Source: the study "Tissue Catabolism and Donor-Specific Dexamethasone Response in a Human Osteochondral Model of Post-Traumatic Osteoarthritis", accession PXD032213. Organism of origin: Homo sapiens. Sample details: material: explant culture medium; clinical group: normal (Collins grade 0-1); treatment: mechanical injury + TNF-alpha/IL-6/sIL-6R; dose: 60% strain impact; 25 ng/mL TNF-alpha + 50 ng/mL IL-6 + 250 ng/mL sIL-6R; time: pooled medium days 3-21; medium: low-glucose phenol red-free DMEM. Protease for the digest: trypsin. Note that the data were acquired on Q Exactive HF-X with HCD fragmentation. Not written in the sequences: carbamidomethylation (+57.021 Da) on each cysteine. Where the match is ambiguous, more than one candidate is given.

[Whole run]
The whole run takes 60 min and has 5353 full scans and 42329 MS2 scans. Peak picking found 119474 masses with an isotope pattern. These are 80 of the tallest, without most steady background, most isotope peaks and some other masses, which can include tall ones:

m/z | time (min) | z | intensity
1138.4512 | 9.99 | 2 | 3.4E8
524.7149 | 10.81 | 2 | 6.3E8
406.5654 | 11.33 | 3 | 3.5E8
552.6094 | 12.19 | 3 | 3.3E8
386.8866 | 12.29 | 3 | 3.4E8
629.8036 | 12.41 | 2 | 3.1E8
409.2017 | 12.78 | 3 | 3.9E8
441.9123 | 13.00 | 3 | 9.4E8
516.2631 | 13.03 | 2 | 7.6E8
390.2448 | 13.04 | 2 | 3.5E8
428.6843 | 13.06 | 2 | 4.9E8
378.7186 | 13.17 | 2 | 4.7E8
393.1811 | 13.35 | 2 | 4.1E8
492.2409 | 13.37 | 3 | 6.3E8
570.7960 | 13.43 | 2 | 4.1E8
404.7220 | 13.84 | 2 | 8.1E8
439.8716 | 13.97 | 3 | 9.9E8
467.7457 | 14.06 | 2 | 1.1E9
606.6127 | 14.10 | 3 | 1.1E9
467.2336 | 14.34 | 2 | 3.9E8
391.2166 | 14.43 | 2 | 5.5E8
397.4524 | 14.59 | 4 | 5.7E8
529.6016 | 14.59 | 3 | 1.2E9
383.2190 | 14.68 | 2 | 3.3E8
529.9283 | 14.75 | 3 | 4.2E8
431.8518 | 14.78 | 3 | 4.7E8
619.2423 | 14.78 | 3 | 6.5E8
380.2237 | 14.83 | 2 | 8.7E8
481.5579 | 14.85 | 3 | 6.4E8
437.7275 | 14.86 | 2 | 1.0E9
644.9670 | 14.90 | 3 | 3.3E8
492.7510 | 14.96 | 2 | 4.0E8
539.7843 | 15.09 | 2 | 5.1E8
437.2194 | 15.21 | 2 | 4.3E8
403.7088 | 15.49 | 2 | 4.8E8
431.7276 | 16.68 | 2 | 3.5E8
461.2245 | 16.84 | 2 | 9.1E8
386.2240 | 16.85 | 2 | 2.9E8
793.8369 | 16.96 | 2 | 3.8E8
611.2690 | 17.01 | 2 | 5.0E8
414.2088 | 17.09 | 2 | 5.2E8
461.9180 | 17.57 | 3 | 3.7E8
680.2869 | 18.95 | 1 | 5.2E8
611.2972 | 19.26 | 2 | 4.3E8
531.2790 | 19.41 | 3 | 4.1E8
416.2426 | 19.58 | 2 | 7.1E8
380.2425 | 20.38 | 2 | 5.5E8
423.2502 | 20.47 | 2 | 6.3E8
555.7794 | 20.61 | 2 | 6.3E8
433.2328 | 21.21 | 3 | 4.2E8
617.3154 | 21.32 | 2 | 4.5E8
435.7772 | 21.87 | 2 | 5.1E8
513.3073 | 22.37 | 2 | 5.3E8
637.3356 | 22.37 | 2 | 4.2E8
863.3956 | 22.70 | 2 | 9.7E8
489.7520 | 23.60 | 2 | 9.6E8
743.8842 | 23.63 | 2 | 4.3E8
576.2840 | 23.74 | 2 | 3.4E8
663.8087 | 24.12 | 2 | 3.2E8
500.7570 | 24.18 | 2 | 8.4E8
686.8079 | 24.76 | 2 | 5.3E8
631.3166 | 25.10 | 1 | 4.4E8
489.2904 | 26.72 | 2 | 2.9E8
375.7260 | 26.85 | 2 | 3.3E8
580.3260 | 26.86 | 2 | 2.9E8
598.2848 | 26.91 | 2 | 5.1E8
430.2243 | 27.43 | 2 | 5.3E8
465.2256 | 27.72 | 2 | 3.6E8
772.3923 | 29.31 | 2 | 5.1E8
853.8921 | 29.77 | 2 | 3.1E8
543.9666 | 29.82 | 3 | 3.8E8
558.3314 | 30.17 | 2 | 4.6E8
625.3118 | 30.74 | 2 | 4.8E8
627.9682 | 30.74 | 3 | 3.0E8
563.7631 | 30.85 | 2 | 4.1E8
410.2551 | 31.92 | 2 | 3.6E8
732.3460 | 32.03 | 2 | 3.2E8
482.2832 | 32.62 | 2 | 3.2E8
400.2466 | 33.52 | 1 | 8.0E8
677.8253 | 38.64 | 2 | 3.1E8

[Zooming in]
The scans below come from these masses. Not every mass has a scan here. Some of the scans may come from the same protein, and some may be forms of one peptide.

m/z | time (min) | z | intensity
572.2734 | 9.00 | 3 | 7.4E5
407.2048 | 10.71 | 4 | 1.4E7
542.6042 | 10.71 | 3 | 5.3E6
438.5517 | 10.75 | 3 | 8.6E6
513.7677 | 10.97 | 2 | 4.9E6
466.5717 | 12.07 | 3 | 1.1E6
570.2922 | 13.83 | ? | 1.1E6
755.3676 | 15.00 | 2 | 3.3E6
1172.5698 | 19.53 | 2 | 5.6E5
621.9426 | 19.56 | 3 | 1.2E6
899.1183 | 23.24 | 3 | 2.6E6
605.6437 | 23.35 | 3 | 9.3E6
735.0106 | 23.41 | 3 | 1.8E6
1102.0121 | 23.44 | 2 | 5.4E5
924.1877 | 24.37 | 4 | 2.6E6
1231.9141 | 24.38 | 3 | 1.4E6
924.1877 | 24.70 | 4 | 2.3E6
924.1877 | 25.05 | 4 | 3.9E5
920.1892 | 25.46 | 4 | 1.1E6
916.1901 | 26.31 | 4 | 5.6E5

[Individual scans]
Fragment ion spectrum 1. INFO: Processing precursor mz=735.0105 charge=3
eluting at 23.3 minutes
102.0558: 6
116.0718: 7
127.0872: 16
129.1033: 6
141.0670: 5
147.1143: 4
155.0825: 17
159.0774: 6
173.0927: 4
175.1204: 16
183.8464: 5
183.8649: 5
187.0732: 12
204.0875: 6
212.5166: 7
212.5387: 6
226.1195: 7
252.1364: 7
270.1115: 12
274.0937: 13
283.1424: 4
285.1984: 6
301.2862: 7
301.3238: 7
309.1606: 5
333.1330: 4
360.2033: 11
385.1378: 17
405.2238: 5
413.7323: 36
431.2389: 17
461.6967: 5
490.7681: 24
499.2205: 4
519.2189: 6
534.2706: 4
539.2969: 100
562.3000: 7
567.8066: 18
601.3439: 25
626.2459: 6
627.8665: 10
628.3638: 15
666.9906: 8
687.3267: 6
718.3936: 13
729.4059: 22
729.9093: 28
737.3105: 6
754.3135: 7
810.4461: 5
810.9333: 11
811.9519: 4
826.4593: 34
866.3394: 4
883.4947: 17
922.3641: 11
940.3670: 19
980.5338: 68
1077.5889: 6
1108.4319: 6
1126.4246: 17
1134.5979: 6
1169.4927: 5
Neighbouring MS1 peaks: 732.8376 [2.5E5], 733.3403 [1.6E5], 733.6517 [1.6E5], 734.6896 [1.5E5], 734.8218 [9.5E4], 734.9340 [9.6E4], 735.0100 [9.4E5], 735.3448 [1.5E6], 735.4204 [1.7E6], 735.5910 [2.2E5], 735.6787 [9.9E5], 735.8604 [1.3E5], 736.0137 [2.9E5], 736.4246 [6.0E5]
Match: GEPGDDGPSGAEGPPGPQGLAGQR (confidence 0.90)
Source protein: Collagen alpha-1(II) chain (COL2A1, P02458)
Fragment assignments: 175.12 = y1, 360.20 = y3, 431.24 = y4, 601.34 = y6, 729.41 = y7, 826.46 = y8, 413.73 = y8^2+, 980.53 = y10, 490.77 = y10^2+, 1077.59 = y11, 539.30 = y11^2+, 1134.60 = y12, 567.81 = y12^2+, 187.07 = b2, 940.37 = b11, 1126.42 = b13, 405.22 = y8-17^2+, 922.36 = b11-18, 1108.43 = b13-18, 159.08 = a2, 127.09 = int PG-28, 155.08 = int PG, 226.12 = int PQ, 252.14 = int GPP, 270.11 = int PGD, 283.14 = int GPQ, 385.14 = int PGDD, 499.22 = int PSGAEG, 534.27 = int PPGPQG, 102.06 = immonium E

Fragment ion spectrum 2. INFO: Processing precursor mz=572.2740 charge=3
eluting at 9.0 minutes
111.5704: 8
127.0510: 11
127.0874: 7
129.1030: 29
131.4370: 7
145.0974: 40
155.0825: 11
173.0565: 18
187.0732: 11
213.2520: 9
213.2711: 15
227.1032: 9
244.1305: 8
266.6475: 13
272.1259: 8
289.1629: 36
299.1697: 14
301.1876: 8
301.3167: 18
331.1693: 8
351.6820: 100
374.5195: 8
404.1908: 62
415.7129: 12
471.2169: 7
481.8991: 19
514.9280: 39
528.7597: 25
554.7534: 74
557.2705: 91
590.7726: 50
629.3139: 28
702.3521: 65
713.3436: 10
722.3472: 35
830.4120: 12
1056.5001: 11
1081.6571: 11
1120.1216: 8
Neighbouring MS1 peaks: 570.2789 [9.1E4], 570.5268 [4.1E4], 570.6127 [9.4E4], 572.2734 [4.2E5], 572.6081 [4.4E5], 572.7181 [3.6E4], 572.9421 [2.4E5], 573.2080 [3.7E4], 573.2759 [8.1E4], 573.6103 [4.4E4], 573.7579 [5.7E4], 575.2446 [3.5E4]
Match: unassigned

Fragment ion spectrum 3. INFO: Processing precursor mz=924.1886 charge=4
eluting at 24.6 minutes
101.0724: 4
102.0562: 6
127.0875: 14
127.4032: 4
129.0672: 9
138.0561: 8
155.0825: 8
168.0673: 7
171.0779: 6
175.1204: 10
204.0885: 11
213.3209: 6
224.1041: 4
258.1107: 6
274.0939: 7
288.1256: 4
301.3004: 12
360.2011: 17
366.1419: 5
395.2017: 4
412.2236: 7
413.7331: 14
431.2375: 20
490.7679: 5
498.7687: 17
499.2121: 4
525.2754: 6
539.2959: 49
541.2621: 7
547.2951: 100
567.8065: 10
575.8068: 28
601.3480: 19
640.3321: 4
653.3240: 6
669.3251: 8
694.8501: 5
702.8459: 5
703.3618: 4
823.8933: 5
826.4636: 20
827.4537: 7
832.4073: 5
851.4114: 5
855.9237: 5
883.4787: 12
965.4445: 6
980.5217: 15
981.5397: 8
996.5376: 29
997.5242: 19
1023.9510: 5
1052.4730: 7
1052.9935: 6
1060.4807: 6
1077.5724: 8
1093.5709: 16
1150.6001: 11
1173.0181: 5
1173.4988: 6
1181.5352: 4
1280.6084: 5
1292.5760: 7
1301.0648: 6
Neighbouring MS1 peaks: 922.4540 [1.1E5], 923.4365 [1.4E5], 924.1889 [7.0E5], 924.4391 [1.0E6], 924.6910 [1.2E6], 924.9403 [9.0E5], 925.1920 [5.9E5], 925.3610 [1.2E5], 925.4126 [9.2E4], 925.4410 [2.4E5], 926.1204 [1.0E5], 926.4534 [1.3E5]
Match: AGEP(+15.99)GLQGPAGPP(+15.99)GEKGEPGDDGPSGAEGPP(+15.99)GPQGLAGQR (confidence 0.15); else AGEP(+15.99)GLQGPAGPPGEKGEP(+15.99)GDDGPSGAEGPP(+15.99)GPQGLAGQR (confidence 0.15); else anything else (confidence 0.70)
Source protein: Collagen alpha-1(II) chain (COL2A1, P02458), if the peptide is right
Fragment assignments (best match): 175.12 = y1, 360.20 = y3, 431.24 = y4, 601.35 = y6, 826.46 = y8, 413.73 = y8^2+, 883.48 = y9, 996.54 = y10, 498.77 = y10^2+, 1093.57 = y11, 547.30 = y11^2+, 1150.60 = y12, 575.81 = y12^2+, 640.33 = y13^2+, 129.07 = b2, 258.11 = b3, 541.26 = b6, 669.33 = b7, 1301.06 = b29^2+, 1292.58 = b29-17^2+, 101.07 = a2, 127.09 = int GP-28, 155.08 = int GP, 171.08 = int P(+15.99)G, 412.22 = int P(+15.99)GLQ, 102.06 = immonium E

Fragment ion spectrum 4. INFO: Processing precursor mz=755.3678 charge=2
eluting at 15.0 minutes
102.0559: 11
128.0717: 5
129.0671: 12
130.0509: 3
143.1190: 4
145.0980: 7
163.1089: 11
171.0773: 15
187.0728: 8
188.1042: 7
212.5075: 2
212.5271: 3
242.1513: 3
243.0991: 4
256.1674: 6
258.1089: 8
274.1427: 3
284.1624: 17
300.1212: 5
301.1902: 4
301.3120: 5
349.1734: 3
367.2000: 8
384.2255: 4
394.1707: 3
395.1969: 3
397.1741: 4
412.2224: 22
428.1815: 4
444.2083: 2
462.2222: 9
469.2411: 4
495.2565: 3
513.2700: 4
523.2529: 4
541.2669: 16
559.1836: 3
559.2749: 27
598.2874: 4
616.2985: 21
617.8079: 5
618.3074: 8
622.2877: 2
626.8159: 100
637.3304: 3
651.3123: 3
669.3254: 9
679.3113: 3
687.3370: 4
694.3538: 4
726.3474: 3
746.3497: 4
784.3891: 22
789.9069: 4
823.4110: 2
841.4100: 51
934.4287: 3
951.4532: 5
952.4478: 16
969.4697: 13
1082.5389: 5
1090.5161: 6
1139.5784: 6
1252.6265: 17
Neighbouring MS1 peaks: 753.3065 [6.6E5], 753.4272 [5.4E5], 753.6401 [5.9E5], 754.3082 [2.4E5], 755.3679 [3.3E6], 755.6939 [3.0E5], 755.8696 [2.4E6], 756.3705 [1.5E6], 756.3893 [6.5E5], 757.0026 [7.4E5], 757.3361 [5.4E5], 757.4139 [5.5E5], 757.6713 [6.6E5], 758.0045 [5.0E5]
Match: unknown

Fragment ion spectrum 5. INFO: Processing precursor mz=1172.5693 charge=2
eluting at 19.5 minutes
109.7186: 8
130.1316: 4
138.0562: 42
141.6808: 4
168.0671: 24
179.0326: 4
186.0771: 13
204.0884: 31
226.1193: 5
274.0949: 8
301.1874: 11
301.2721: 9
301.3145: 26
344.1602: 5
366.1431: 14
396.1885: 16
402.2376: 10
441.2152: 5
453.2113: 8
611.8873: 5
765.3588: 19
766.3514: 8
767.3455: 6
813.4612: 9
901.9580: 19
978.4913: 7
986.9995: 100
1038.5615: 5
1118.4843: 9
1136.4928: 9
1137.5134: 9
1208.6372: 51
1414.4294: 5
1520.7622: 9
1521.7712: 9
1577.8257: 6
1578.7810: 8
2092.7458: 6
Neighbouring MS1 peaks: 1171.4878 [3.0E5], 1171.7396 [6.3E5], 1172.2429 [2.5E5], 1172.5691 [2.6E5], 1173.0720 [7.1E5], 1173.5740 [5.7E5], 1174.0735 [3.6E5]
Match: GDAGAP(+15.99)GPQGPSGAP(+15.99)GPQGPTGVTGPK (confidence 0.40); else anything else (confidence 0.60)
Source protein: Collagen alpha-1(II) chain (COL2A1, P02458), if the peptide is right
Fragment assignments: 301.19 = y3, 402.24 = y4, 813.46 = y9, 1038.56 = y11, 1208.64 = y13, 1520.76 = y17, 1577.83 = y18, 901.96 = y20^2+, 987.00 = y22^2+, 767.35 = b9, 1136.49 = b14, 978.49 = y22-17^2+, 1118.48 = b14-18, 226.12 = int PQ, 396.19 = int P(+15.99)GPQ, 453.21 = int P(+15.99)GPQG, 1521.77 = y17 M+1

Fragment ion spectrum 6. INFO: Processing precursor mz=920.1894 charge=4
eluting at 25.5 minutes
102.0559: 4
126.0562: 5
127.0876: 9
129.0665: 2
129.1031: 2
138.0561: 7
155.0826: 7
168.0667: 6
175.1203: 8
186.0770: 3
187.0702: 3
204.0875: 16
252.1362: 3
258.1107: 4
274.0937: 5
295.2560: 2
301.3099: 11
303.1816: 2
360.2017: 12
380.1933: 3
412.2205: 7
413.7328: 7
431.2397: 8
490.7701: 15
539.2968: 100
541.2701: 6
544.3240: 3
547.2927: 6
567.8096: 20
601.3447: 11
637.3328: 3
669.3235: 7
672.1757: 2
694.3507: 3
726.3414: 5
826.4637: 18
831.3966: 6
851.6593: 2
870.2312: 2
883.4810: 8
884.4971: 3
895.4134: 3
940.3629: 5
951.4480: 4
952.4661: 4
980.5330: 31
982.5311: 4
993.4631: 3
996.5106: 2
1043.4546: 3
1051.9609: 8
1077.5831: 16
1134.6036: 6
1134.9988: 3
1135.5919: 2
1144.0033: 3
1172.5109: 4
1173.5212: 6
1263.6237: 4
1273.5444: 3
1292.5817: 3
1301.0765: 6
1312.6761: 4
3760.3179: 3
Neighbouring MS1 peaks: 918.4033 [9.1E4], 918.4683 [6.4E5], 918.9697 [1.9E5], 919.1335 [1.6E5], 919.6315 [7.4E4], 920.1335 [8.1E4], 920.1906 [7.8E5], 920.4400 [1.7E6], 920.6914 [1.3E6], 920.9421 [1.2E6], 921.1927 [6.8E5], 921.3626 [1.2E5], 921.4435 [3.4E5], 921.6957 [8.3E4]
Compared with scan 1, this peptide measures about 1474.72 Da heavier. The peaks in common include scan 1's y8, y8^2+, y10, y10^2+, y11, y11^2+, y12 and y12^2+.
Match: AGEP(+15.99)GLQGPAGPP(+15.99)GEKGEPGDDGPSGAEGPPGPQGLAGQR (confidence 0.65); else anything else (confidence 0.35)
Source protein: Collagen alpha-1(II) chain (COL2A1, P02458), if the peptide is right
Fragment assignments: 175.12 = y1, 303.18 = y2, 360.20 = y3, 431.24 = y4, 544.32 = y5, 601.34 = y6, 826.46 = y8, 413.73 = y8^2+, 883.48 = y9, 980.53 = y10, 490.77 = y10^2+, 1077.58 = y11, 539.30 = y11^2+, 1134.60 = y12, 567.81 = y12^2+, 129.07 = b2, 258.11 = b3, 541.27 = b6, 669.32 = b7, 726.34 = b8, 951.45 = b11, 831.40 = b18^2+, 1051.96 = b23^2+, 1144.00 = b25^2+, 1172.51 = b26^2+, 1301.08 = b29^2+, 1043.45 = b23-17^2+, 1135.00 = b25-18^2+, 1292.58 = b29-17^2+, 127.09 = int GP-28, 155.08 = int GP, 252.14 = int GPP, 380.19 = int PGPQ, 412.22 = int P(+15.99)GLQ, 102.06 = immonium E

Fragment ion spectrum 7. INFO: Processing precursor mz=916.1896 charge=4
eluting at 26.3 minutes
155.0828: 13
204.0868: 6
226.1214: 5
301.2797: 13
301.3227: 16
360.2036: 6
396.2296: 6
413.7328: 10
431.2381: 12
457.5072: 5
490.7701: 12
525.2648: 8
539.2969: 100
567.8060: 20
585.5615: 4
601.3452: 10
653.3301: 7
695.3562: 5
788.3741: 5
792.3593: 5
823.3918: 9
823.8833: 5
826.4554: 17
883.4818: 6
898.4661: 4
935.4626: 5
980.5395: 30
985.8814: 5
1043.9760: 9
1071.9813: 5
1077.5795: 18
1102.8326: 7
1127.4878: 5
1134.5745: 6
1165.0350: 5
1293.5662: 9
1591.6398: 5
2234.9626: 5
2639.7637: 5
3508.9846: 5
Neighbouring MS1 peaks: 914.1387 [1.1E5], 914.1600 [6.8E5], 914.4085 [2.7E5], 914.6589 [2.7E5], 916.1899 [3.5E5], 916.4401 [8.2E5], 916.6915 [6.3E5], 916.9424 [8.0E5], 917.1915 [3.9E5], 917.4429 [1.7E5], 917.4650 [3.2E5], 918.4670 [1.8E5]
Match: AGEPGLQGPAGPP(+15.99)GEKGEPGDDGPSGAEGPPGPQGLAGQR (confidence 0.30); else AGEPGLQGPAGPPGEKGEP(+15.99)GDDGPSGAEGPPGPQGLAGQR (confidence 0.05); else anything else (confidence 0.65)
Source protein: Collagen alpha-1(II) chain (COL2A1, P02458), if the peptide is right
Fragment assignments (best match): 360.20 = y3, 431.24 = y4, 601.35 = y6, 826.46 = y8, 413.73 = y8^2+, 883.48 = y9, 980.54 = y10, 490.77 = y10^2+, 1077.58 = y11, 539.30 = y11^2+, 567.81 = y12^2+, 525.26 = b6, 653.33 = b7, 935.46 = b11, 823.39 = b18^2+, 1043.98 = b23^2+, 155.08 = int PG, 226.12 = int PQ, 396.23 = int PGLQ

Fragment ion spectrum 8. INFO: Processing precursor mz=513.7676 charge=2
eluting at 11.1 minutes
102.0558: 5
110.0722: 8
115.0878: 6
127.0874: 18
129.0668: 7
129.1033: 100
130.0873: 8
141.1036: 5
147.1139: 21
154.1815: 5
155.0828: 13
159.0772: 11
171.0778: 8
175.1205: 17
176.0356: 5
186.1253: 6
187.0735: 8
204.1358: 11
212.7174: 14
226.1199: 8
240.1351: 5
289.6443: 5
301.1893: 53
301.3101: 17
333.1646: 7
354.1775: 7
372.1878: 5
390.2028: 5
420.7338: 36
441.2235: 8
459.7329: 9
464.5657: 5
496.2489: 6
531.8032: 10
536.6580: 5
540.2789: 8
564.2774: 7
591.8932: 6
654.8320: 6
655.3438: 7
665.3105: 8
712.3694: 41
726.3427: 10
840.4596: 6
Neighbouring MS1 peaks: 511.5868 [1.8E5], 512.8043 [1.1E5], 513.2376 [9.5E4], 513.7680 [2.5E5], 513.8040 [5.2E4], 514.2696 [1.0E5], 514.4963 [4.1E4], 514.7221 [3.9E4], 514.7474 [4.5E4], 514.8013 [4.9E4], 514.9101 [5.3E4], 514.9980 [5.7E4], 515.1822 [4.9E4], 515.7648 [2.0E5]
Match: GEKGPEGAPGK (confidence 0.99)
Source protein: Collagen alpha-1(II) chain (COL2A1, P02458)
Fragment assignments: 147.11 = y1, 204.14 = y2, 301.19 = y3, 655.34 = y7, 712.37 = y8, 840.46 = y9, 420.73 = y9^2+, 187.07 = b2, 372.19 = b4, 726.34 = b8, 129.10 = y1-18, 130.09 = y1-17, 186.13 = y2-18, 540.28 = y6-18, 354.18 = b4-18, 226.12 = b5-18^2+, 159.08 = a2, 127.09 = int GP-28, 129.07 = int GA, 155.08 = int GP, 102.06 = immonium E

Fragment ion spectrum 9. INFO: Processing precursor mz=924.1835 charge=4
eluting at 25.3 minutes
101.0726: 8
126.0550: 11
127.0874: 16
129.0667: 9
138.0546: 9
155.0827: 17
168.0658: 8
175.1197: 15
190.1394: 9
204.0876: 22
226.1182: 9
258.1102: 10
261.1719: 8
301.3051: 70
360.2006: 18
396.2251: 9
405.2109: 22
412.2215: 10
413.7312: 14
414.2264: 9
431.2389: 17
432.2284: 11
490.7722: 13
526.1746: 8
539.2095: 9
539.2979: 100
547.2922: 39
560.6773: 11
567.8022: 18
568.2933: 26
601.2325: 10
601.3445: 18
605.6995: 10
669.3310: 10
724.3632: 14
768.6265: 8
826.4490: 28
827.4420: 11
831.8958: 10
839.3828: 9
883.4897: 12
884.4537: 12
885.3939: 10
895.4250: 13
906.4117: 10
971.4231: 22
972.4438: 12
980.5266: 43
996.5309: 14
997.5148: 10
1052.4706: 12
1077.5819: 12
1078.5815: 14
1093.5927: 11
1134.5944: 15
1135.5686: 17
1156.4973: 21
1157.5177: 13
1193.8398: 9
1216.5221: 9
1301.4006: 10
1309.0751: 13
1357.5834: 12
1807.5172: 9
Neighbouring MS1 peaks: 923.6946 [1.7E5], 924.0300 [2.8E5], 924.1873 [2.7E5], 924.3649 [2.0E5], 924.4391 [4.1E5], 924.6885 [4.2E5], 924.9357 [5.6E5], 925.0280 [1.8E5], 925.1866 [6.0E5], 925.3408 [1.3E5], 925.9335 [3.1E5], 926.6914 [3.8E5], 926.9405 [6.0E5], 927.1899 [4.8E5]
Match: AGEP(+15.99)GLQGPAGPP(+15.99)GEKGEP(+15.99)GDDGPSGAEGPPGPQGLAGQR (confidence 0.25); else anything else (confidence 0.75)
Source protein: Collagen alpha-1(II) chain (COL2A1, P02458), if the peptide is right
Fragment assignments: 175.12 = y1, 360.20 = y3, 431.24 = y4, 601.34 = y6, 826.45 = y8, 413.73 = y8^2+, 883.49 = y9, 980.53 = y10, 490.77 = y10^2+, 1077.58 = y11, 539.30 = y11^2+, 1134.59 = y12, 567.80 = y12^2+, 129.07 = b2, 258.11 = b3, 669.33 = b7, 1309.08 = b29^2+, 1357.58 = b30^2+, 405.21 = y8-17^2+, 101.07 = a2, 226.12 = int GPA, 396.23 = int LQGP, 412.22 = int P(+15.99)GLQ, 1078.58 = y11 M+1

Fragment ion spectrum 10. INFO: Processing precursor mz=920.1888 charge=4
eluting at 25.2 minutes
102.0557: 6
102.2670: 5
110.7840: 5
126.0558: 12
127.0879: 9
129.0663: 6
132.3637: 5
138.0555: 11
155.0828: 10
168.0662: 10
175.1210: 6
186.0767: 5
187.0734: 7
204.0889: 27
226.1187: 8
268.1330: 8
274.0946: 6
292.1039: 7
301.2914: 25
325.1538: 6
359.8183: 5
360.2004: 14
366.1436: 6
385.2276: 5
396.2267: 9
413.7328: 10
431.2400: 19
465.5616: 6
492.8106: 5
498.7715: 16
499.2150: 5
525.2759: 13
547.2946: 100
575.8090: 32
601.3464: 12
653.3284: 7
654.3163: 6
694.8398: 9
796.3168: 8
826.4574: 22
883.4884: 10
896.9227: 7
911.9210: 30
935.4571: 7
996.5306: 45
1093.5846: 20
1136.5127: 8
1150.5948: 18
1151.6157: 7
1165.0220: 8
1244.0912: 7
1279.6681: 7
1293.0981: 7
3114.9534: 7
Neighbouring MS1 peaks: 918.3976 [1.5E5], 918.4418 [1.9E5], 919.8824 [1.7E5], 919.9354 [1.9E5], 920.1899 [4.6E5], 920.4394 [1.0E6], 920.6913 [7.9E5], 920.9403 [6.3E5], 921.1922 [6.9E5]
Match: AGEPGLQGPAGPP(+15.99)GEKGEPGDDGPSGAEGPP(+15.99)GPQGLAGQR (confidence 0.20); else AGEPGLQGPAGPPGEKGEP(+15.99)GDDGPSGAEGPP(+15.99)GPQGLAGQR (confidence 0.20); else anything else (confidence 0.60)
Source protein: Collagen alpha-1(II) chain (COL2A1, P02458), if the peptide is right
Fragment assignments (best match): 175.12 = y1, 360.20 = y3, 431.24 = y4, 601.35 = y6, 826.46 = y8, 413.73 = y8^2+, 883.49 = y9, 996.53 = y10, 498.77 = y10^2+, 1093.58 = y11, 547.29 = y11^2+, 1150.59 = y12, 575.81 = y12^2+, 1279.67 = y13, 129.07 = b2, 525.28 = b6, 653.33 = b7, 935.46 = b11, 1293.10 = b29^2+, 127.09 = int PG-28, 155.08 = int PG, 187.07 = int GE, 226.12 = int PQ, 268.13 = int GPP(+15.99), 325.15 = int GPP(+15.99)G, 396.23 = int PGLQ, 499.22 = int PSGAEG, 102.06 = immonium E

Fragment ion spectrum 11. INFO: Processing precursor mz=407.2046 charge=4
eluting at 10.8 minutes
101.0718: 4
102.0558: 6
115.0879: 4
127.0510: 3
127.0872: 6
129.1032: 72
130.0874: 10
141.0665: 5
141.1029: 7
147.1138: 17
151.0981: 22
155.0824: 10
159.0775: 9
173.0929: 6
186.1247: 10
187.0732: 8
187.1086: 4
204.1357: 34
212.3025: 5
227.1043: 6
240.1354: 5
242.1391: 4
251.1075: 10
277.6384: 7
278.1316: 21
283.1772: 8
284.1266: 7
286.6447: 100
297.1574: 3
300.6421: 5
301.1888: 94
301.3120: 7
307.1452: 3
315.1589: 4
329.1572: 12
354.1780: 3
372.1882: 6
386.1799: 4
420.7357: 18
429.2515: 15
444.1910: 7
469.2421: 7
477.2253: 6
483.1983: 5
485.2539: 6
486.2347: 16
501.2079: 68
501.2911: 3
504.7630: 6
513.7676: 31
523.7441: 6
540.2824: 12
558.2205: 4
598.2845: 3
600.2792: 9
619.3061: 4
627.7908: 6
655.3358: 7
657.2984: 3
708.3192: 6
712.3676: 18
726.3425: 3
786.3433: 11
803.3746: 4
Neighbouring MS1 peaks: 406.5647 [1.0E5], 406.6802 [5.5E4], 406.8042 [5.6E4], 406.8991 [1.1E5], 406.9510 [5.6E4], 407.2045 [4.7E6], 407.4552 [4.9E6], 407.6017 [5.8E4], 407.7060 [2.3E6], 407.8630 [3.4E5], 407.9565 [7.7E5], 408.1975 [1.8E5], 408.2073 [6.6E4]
Compared with scan 8, the neutral mass is about 599.27 Da heavier. Shared peaks include scan 8's y1, y2, y3, y8 and y9^2+. Moved by the same mass: scan 8's b2 to 786.34 (b8 here).
Match: GDRGDVGEKGPEGAPGK (confidence 0.99)
Source protein: Collagen alpha-1(II) chain (COL2A1, P02458)
Fragment assignments: 147.11 = y1, 204.14 = y2, 301.19 = y3, 151.10 = y3^2+, 429.25 = y5, 712.37 = y8, 420.74 = y9^2+, 485.25 = y10^2+, 513.77 = y11^2+, 329.16 = b3, 386.18 = b4, 501.21 = b5, 251.11 = b5^2+, 600.28 = b6, 300.64 = b6^2+, 657.30 = b7, 786.34 = b8, 486.23 = b10^2+, 627.79 = b13^2+, 129.10 = y1-18, 130.09 = y1-17, 186.12 = y2-18, 187.11 = y2-17, 283.18 = y3-18, 540.28 = y6-18, 504.76 = y11-18^2+, 483.20 = b5-18, 477.23 = b10-18^2+, 127.09 = int GP-28, 155.08 = int GP, 159.08 = int GE-28, 187.07 = int GE, 227.10 = int PE, 284.13 = int GPE, 372.19 = int GEKG, 102.06 = immonium E

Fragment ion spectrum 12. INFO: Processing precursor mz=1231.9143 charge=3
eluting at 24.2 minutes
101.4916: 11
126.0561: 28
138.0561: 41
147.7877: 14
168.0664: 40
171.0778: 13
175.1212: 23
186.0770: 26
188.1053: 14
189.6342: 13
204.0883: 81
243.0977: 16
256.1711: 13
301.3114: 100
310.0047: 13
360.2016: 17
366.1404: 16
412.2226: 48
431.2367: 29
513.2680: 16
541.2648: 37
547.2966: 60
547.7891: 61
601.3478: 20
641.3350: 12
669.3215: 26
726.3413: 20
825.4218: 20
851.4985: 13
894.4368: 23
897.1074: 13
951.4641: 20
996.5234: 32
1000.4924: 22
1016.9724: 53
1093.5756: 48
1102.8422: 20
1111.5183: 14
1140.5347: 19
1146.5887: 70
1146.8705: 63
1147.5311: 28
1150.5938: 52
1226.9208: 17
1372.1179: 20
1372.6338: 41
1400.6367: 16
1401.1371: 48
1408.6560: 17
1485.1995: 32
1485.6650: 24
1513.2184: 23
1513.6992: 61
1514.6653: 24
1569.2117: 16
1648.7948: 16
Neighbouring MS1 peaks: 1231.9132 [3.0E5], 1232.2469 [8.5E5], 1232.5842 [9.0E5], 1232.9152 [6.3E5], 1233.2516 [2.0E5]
Match: AGEP(+15.99)GLQGPAGPP(+15.99)GEKGEPGDDGPSGAEGPP(+15.99)GPQGLAGQR (confidence 0.30); else AGEP(+15.99)GLQGPAGPP(+15.99)GEKGEPGDDGPSGAEGPPGP(+15.99)QGLAGQR (confidence 0.05); else anything else (confidence 0.65)
Source protein: Collagen alpha-1(II) chain (COL2A1, P02458), if the peptide is right
Fragment assignments (best match): 175.12 = y1, 360.20 = y3, 431.24 = y4, 601.35 = y6, 996.52 = y10, 1093.58 = y11, 547.30 = y11^2+, 1150.59 = y12, 1648.79 = y18, 1016.97 = y22^2+, 1372.12 = y29^2+, 1400.64 = y30^2+, 1513.22 = y33^2+, 541.26 = b6, 669.32 = b7, 726.34 = b8, 894.44 = b10, 951.46 = b11, 513.27 = a6, 412.22 = int P(+15.99)GLQ, 1401.14 = y30^2+ M+1

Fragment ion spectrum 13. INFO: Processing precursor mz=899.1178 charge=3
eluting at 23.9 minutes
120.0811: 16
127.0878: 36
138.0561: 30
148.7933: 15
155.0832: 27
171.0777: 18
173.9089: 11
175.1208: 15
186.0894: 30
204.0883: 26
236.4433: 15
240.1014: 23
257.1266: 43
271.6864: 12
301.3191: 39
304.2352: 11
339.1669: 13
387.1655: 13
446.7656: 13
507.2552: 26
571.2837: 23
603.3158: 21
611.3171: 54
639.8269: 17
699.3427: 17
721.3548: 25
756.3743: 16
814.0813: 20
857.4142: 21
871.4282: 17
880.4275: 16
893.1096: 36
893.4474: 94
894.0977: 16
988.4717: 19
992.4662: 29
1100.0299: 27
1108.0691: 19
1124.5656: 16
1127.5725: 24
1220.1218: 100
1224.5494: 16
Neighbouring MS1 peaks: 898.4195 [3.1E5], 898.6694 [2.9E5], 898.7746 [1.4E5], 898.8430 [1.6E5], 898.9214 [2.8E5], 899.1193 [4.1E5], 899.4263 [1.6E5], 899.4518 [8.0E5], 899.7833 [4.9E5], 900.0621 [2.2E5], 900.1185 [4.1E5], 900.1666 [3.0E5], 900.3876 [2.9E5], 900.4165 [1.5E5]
Match: QGAPGASGDRGPP(+15.99)GPVGPPGLTGPAGEP(+15.99)GR (confidence 0.15); else QGAP(+15.99)GASGDRGPPGPVGPPGLTGPAGEP(+15.99)GR (confidence 0.15); else anything else (confidence 0.70)
Source protein: Collagen alpha-1(II) chain (COL2A1, P02458), if the peptide is right
Fragment assignments (best match): 175.12 = y1, 699.34 = y7, 756.37 = y8, 857.41 = y9, 1124.57 = y12, 611.32 = y13^2+, 639.83 = y14^2+, 1220.12 = y27^2+, 186.09 = b2, 257.13 = b3, 240.10 = b3-17, 893.11 = p-18^3+, 893.45 = p-17^3+, 127.09 = int PG-28, 155.08 = int PG, 171.08 = int P(+15.99)G

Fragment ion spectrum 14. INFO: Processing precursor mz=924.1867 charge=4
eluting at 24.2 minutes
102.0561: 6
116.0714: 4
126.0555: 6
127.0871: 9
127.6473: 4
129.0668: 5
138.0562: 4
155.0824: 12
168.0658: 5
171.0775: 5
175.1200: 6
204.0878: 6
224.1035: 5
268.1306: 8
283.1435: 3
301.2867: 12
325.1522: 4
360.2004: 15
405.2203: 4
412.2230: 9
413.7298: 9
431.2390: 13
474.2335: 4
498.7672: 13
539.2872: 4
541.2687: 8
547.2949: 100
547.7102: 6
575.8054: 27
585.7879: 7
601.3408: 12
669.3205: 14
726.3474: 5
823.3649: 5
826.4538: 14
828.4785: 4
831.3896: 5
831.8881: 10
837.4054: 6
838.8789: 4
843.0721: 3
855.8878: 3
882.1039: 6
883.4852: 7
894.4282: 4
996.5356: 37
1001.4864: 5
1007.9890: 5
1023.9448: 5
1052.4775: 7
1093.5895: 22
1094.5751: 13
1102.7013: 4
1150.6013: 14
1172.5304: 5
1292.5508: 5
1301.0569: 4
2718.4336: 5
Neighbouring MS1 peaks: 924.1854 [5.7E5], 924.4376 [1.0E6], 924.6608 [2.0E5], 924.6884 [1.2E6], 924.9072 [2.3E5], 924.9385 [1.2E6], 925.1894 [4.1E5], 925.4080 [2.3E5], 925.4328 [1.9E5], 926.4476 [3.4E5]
Match: AGEP(+15.99)GLQGPAGPP(+15.99)GEKGEPGDDGPSGAEGPP(+15.99)GPQGLAGQR (confidence 0.30); else AGEP(+15.99)GLQGPAGPPGEKGEP(+15.99)GDDGPSGAEGPP(+15.99)GPQGLAGQR (confidence 0.05); else anything else (confidence 0.65)
Source protein: Collagen alpha-1(II) chain (COL2A1, P02458), if the peptide is right
Fragment assignments (best match): 175.12 = y1, 360.20 = y3, 431.24 = y4, 601.34 = y6, 826.45 = y8, 413.73 = y8^2+, 883.49 = y9, 996.54 = y10, 498.77 = y10^2+, 1093.59 = y11, 547.29 = y11^2+, 1150.60 = y12, 575.81 = y12^2+, 129.07 = b2, 541.27 = b6, 669.32 = b7, 726.35 = b8, 894.43 = b10, 831.39 = b18^2+, 1172.53 = b26^2+, 1301.06 = b29^2+, 405.22 = y8-17^2+, 1007.99 = y22-18^2+, 1292.55 = b29-17^2+, 127.09 = int GP-28, 155.08 = int GP, 171.08 = int P(+15.99)G, 268.13 = int GPP(+15.99), 283.14 = int QGP, 325.15 = int GPP(+15.99)G, 412.22 = int P(+15.99)GLQ, 102.06 = immonium E

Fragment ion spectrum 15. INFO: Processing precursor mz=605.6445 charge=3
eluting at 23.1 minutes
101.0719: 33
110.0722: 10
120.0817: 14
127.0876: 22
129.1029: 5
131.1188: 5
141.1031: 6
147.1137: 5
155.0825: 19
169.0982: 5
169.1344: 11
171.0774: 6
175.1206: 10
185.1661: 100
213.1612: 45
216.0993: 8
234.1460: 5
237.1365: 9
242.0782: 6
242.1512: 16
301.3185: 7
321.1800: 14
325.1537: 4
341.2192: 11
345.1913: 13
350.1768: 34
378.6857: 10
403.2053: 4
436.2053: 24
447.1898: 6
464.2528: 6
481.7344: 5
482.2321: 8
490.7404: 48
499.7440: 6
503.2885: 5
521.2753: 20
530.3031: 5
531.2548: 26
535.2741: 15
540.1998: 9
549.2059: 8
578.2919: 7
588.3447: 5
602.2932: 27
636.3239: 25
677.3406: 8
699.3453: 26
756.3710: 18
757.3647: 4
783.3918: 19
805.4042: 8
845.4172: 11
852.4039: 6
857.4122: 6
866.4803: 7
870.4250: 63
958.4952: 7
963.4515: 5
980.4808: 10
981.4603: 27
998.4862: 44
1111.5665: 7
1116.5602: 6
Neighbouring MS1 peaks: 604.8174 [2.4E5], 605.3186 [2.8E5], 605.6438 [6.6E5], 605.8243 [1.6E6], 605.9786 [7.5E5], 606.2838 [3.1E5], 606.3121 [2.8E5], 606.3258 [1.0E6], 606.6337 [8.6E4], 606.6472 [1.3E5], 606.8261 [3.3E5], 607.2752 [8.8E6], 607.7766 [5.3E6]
Match: GPP(+15.99)GPVGPP(+15.99)GLTGPAGEP(+15.99)GR (confidence 0.65); else anything else (confidence 0.35)
Source protein: Collagen alpha-1(II) chain (COL2A1, P02458), if the peptide is right
Fragment assignments: 175.12 = y1, 345.19 = y3, 531.25 = y5, 602.29 = y6, 699.35 = y7, 350.18 = y7^2+, 756.37 = y8, 378.69 = y8^2+, 857.41 = y9, 155.08 = b2, 325.15 = b4, 521.28 = b6, 578.29 = b7, 845.42 = b10, 958.50 = b11, 1116.56 = b13, 870.43 = y19-18^2+, 127.09 = a2, 464.25 = int PP(+15.99)GPV

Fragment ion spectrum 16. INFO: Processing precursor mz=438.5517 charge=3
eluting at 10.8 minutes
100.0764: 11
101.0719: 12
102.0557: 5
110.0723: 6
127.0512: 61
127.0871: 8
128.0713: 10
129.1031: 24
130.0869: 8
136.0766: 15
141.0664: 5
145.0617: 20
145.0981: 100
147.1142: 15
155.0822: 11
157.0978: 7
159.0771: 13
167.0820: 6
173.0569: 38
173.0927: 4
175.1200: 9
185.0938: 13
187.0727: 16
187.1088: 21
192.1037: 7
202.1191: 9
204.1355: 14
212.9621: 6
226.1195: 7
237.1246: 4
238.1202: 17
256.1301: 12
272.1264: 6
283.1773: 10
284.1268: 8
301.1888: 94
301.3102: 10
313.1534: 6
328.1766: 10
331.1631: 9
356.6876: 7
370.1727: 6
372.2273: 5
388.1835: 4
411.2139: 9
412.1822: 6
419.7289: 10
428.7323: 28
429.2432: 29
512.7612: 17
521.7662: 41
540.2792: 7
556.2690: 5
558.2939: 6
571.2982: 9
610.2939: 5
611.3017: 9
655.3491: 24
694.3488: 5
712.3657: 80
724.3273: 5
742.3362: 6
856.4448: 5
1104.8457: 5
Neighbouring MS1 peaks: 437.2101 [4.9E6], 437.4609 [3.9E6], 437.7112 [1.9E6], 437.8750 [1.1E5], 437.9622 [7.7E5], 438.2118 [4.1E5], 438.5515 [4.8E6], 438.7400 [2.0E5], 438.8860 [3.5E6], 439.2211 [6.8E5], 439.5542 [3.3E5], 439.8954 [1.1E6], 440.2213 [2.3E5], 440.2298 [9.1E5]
Match: unidentified

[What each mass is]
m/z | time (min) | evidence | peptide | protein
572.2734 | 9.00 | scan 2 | unassigned | -
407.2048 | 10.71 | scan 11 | GDRGDVGEKGPEGAPGK | COL2A1
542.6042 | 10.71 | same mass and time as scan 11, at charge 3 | GDRGDVGEKGPEGAPGK | COL2A1
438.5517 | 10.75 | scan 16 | unassigned | -
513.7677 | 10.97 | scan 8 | GEKGPEGAPGK | COL2A1
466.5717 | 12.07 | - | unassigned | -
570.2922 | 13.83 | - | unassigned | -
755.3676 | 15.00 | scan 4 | unassigned | -
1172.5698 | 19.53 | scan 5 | GDAGAP(+15.99)GPQGPSGAP(+15.99)GPQGPTGVTGPK (only a guess) | COL2A1, if the peptide is right
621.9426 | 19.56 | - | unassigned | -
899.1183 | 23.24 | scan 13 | QGAPGASGDRGPP(+15.99)GPVGPPGLTGPAGEP(+15.99)GR (only a guess) | COL2A1, if the peptide is right
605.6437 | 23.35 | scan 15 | GPP(+15.99)GPVGPP(+15.99)GLTGPAGEP(+15.99)GR (uncertain) | COL2A1, if the peptide is right
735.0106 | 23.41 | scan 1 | GEPGDDGPSGAEGPPGPQGLAGQR | COL2A1
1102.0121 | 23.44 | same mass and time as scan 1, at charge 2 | GEPGDDGPSGAEGPPGPQGLAGQR | COL2A1
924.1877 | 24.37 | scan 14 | AGEP(+15.99)GLQGPAGPP(+15.99)GEKGEPGDDGPSGAEGPP(+15.99)GPQGLAGQR (only a guess) | COL2A1, if the peptide is right
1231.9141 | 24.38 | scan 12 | AGEP(+15.99)GLQGPAGPP(+15.99)GEKGEPGDDGPSGAEGPP(+15.99)GPQGLAGQR (only a guess) | COL2A1, if the peptide is right
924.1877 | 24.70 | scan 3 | AGEP(+15.99)GLQGPAGPP(+15.99)GEKGEPGDDGPSGAEGPP(+15.99)GPQGLAGQR (only a guess) | COL2A1, if the peptide is right
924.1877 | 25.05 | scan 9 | AGEP(+15.99)GLQGPAGPP(+15.99)GEKGEP(+15.99)GDDGPSGAEGPPGPQGLAGQR (only a guess) | COL2A1, if the peptide is right
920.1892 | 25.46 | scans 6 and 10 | AGEP(+15.99)GLQGPAGPP(+15.99)GEKGEPGDDGPSGAEGPPGPQGLAGQR (uncertain) | COL2A1, if the peptide is right
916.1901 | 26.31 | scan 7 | AGEPGLQGPAGPP(+15.99)GEKGEPGDDGPSGAEGPPGPQGLAGQR (only a guess) | COL2A1, if the peptide is right

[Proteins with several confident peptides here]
- Scans 1, 8 and 11: 3 peptides of Collagen alpha-1(II) chain (COL2A1, P02458). These scans cover residues 765-781 and 957-980 of its 1487 residues. Scans 3, 5, 6, 7, 9, 10, 12, 13, 14 and 15 may belong here too.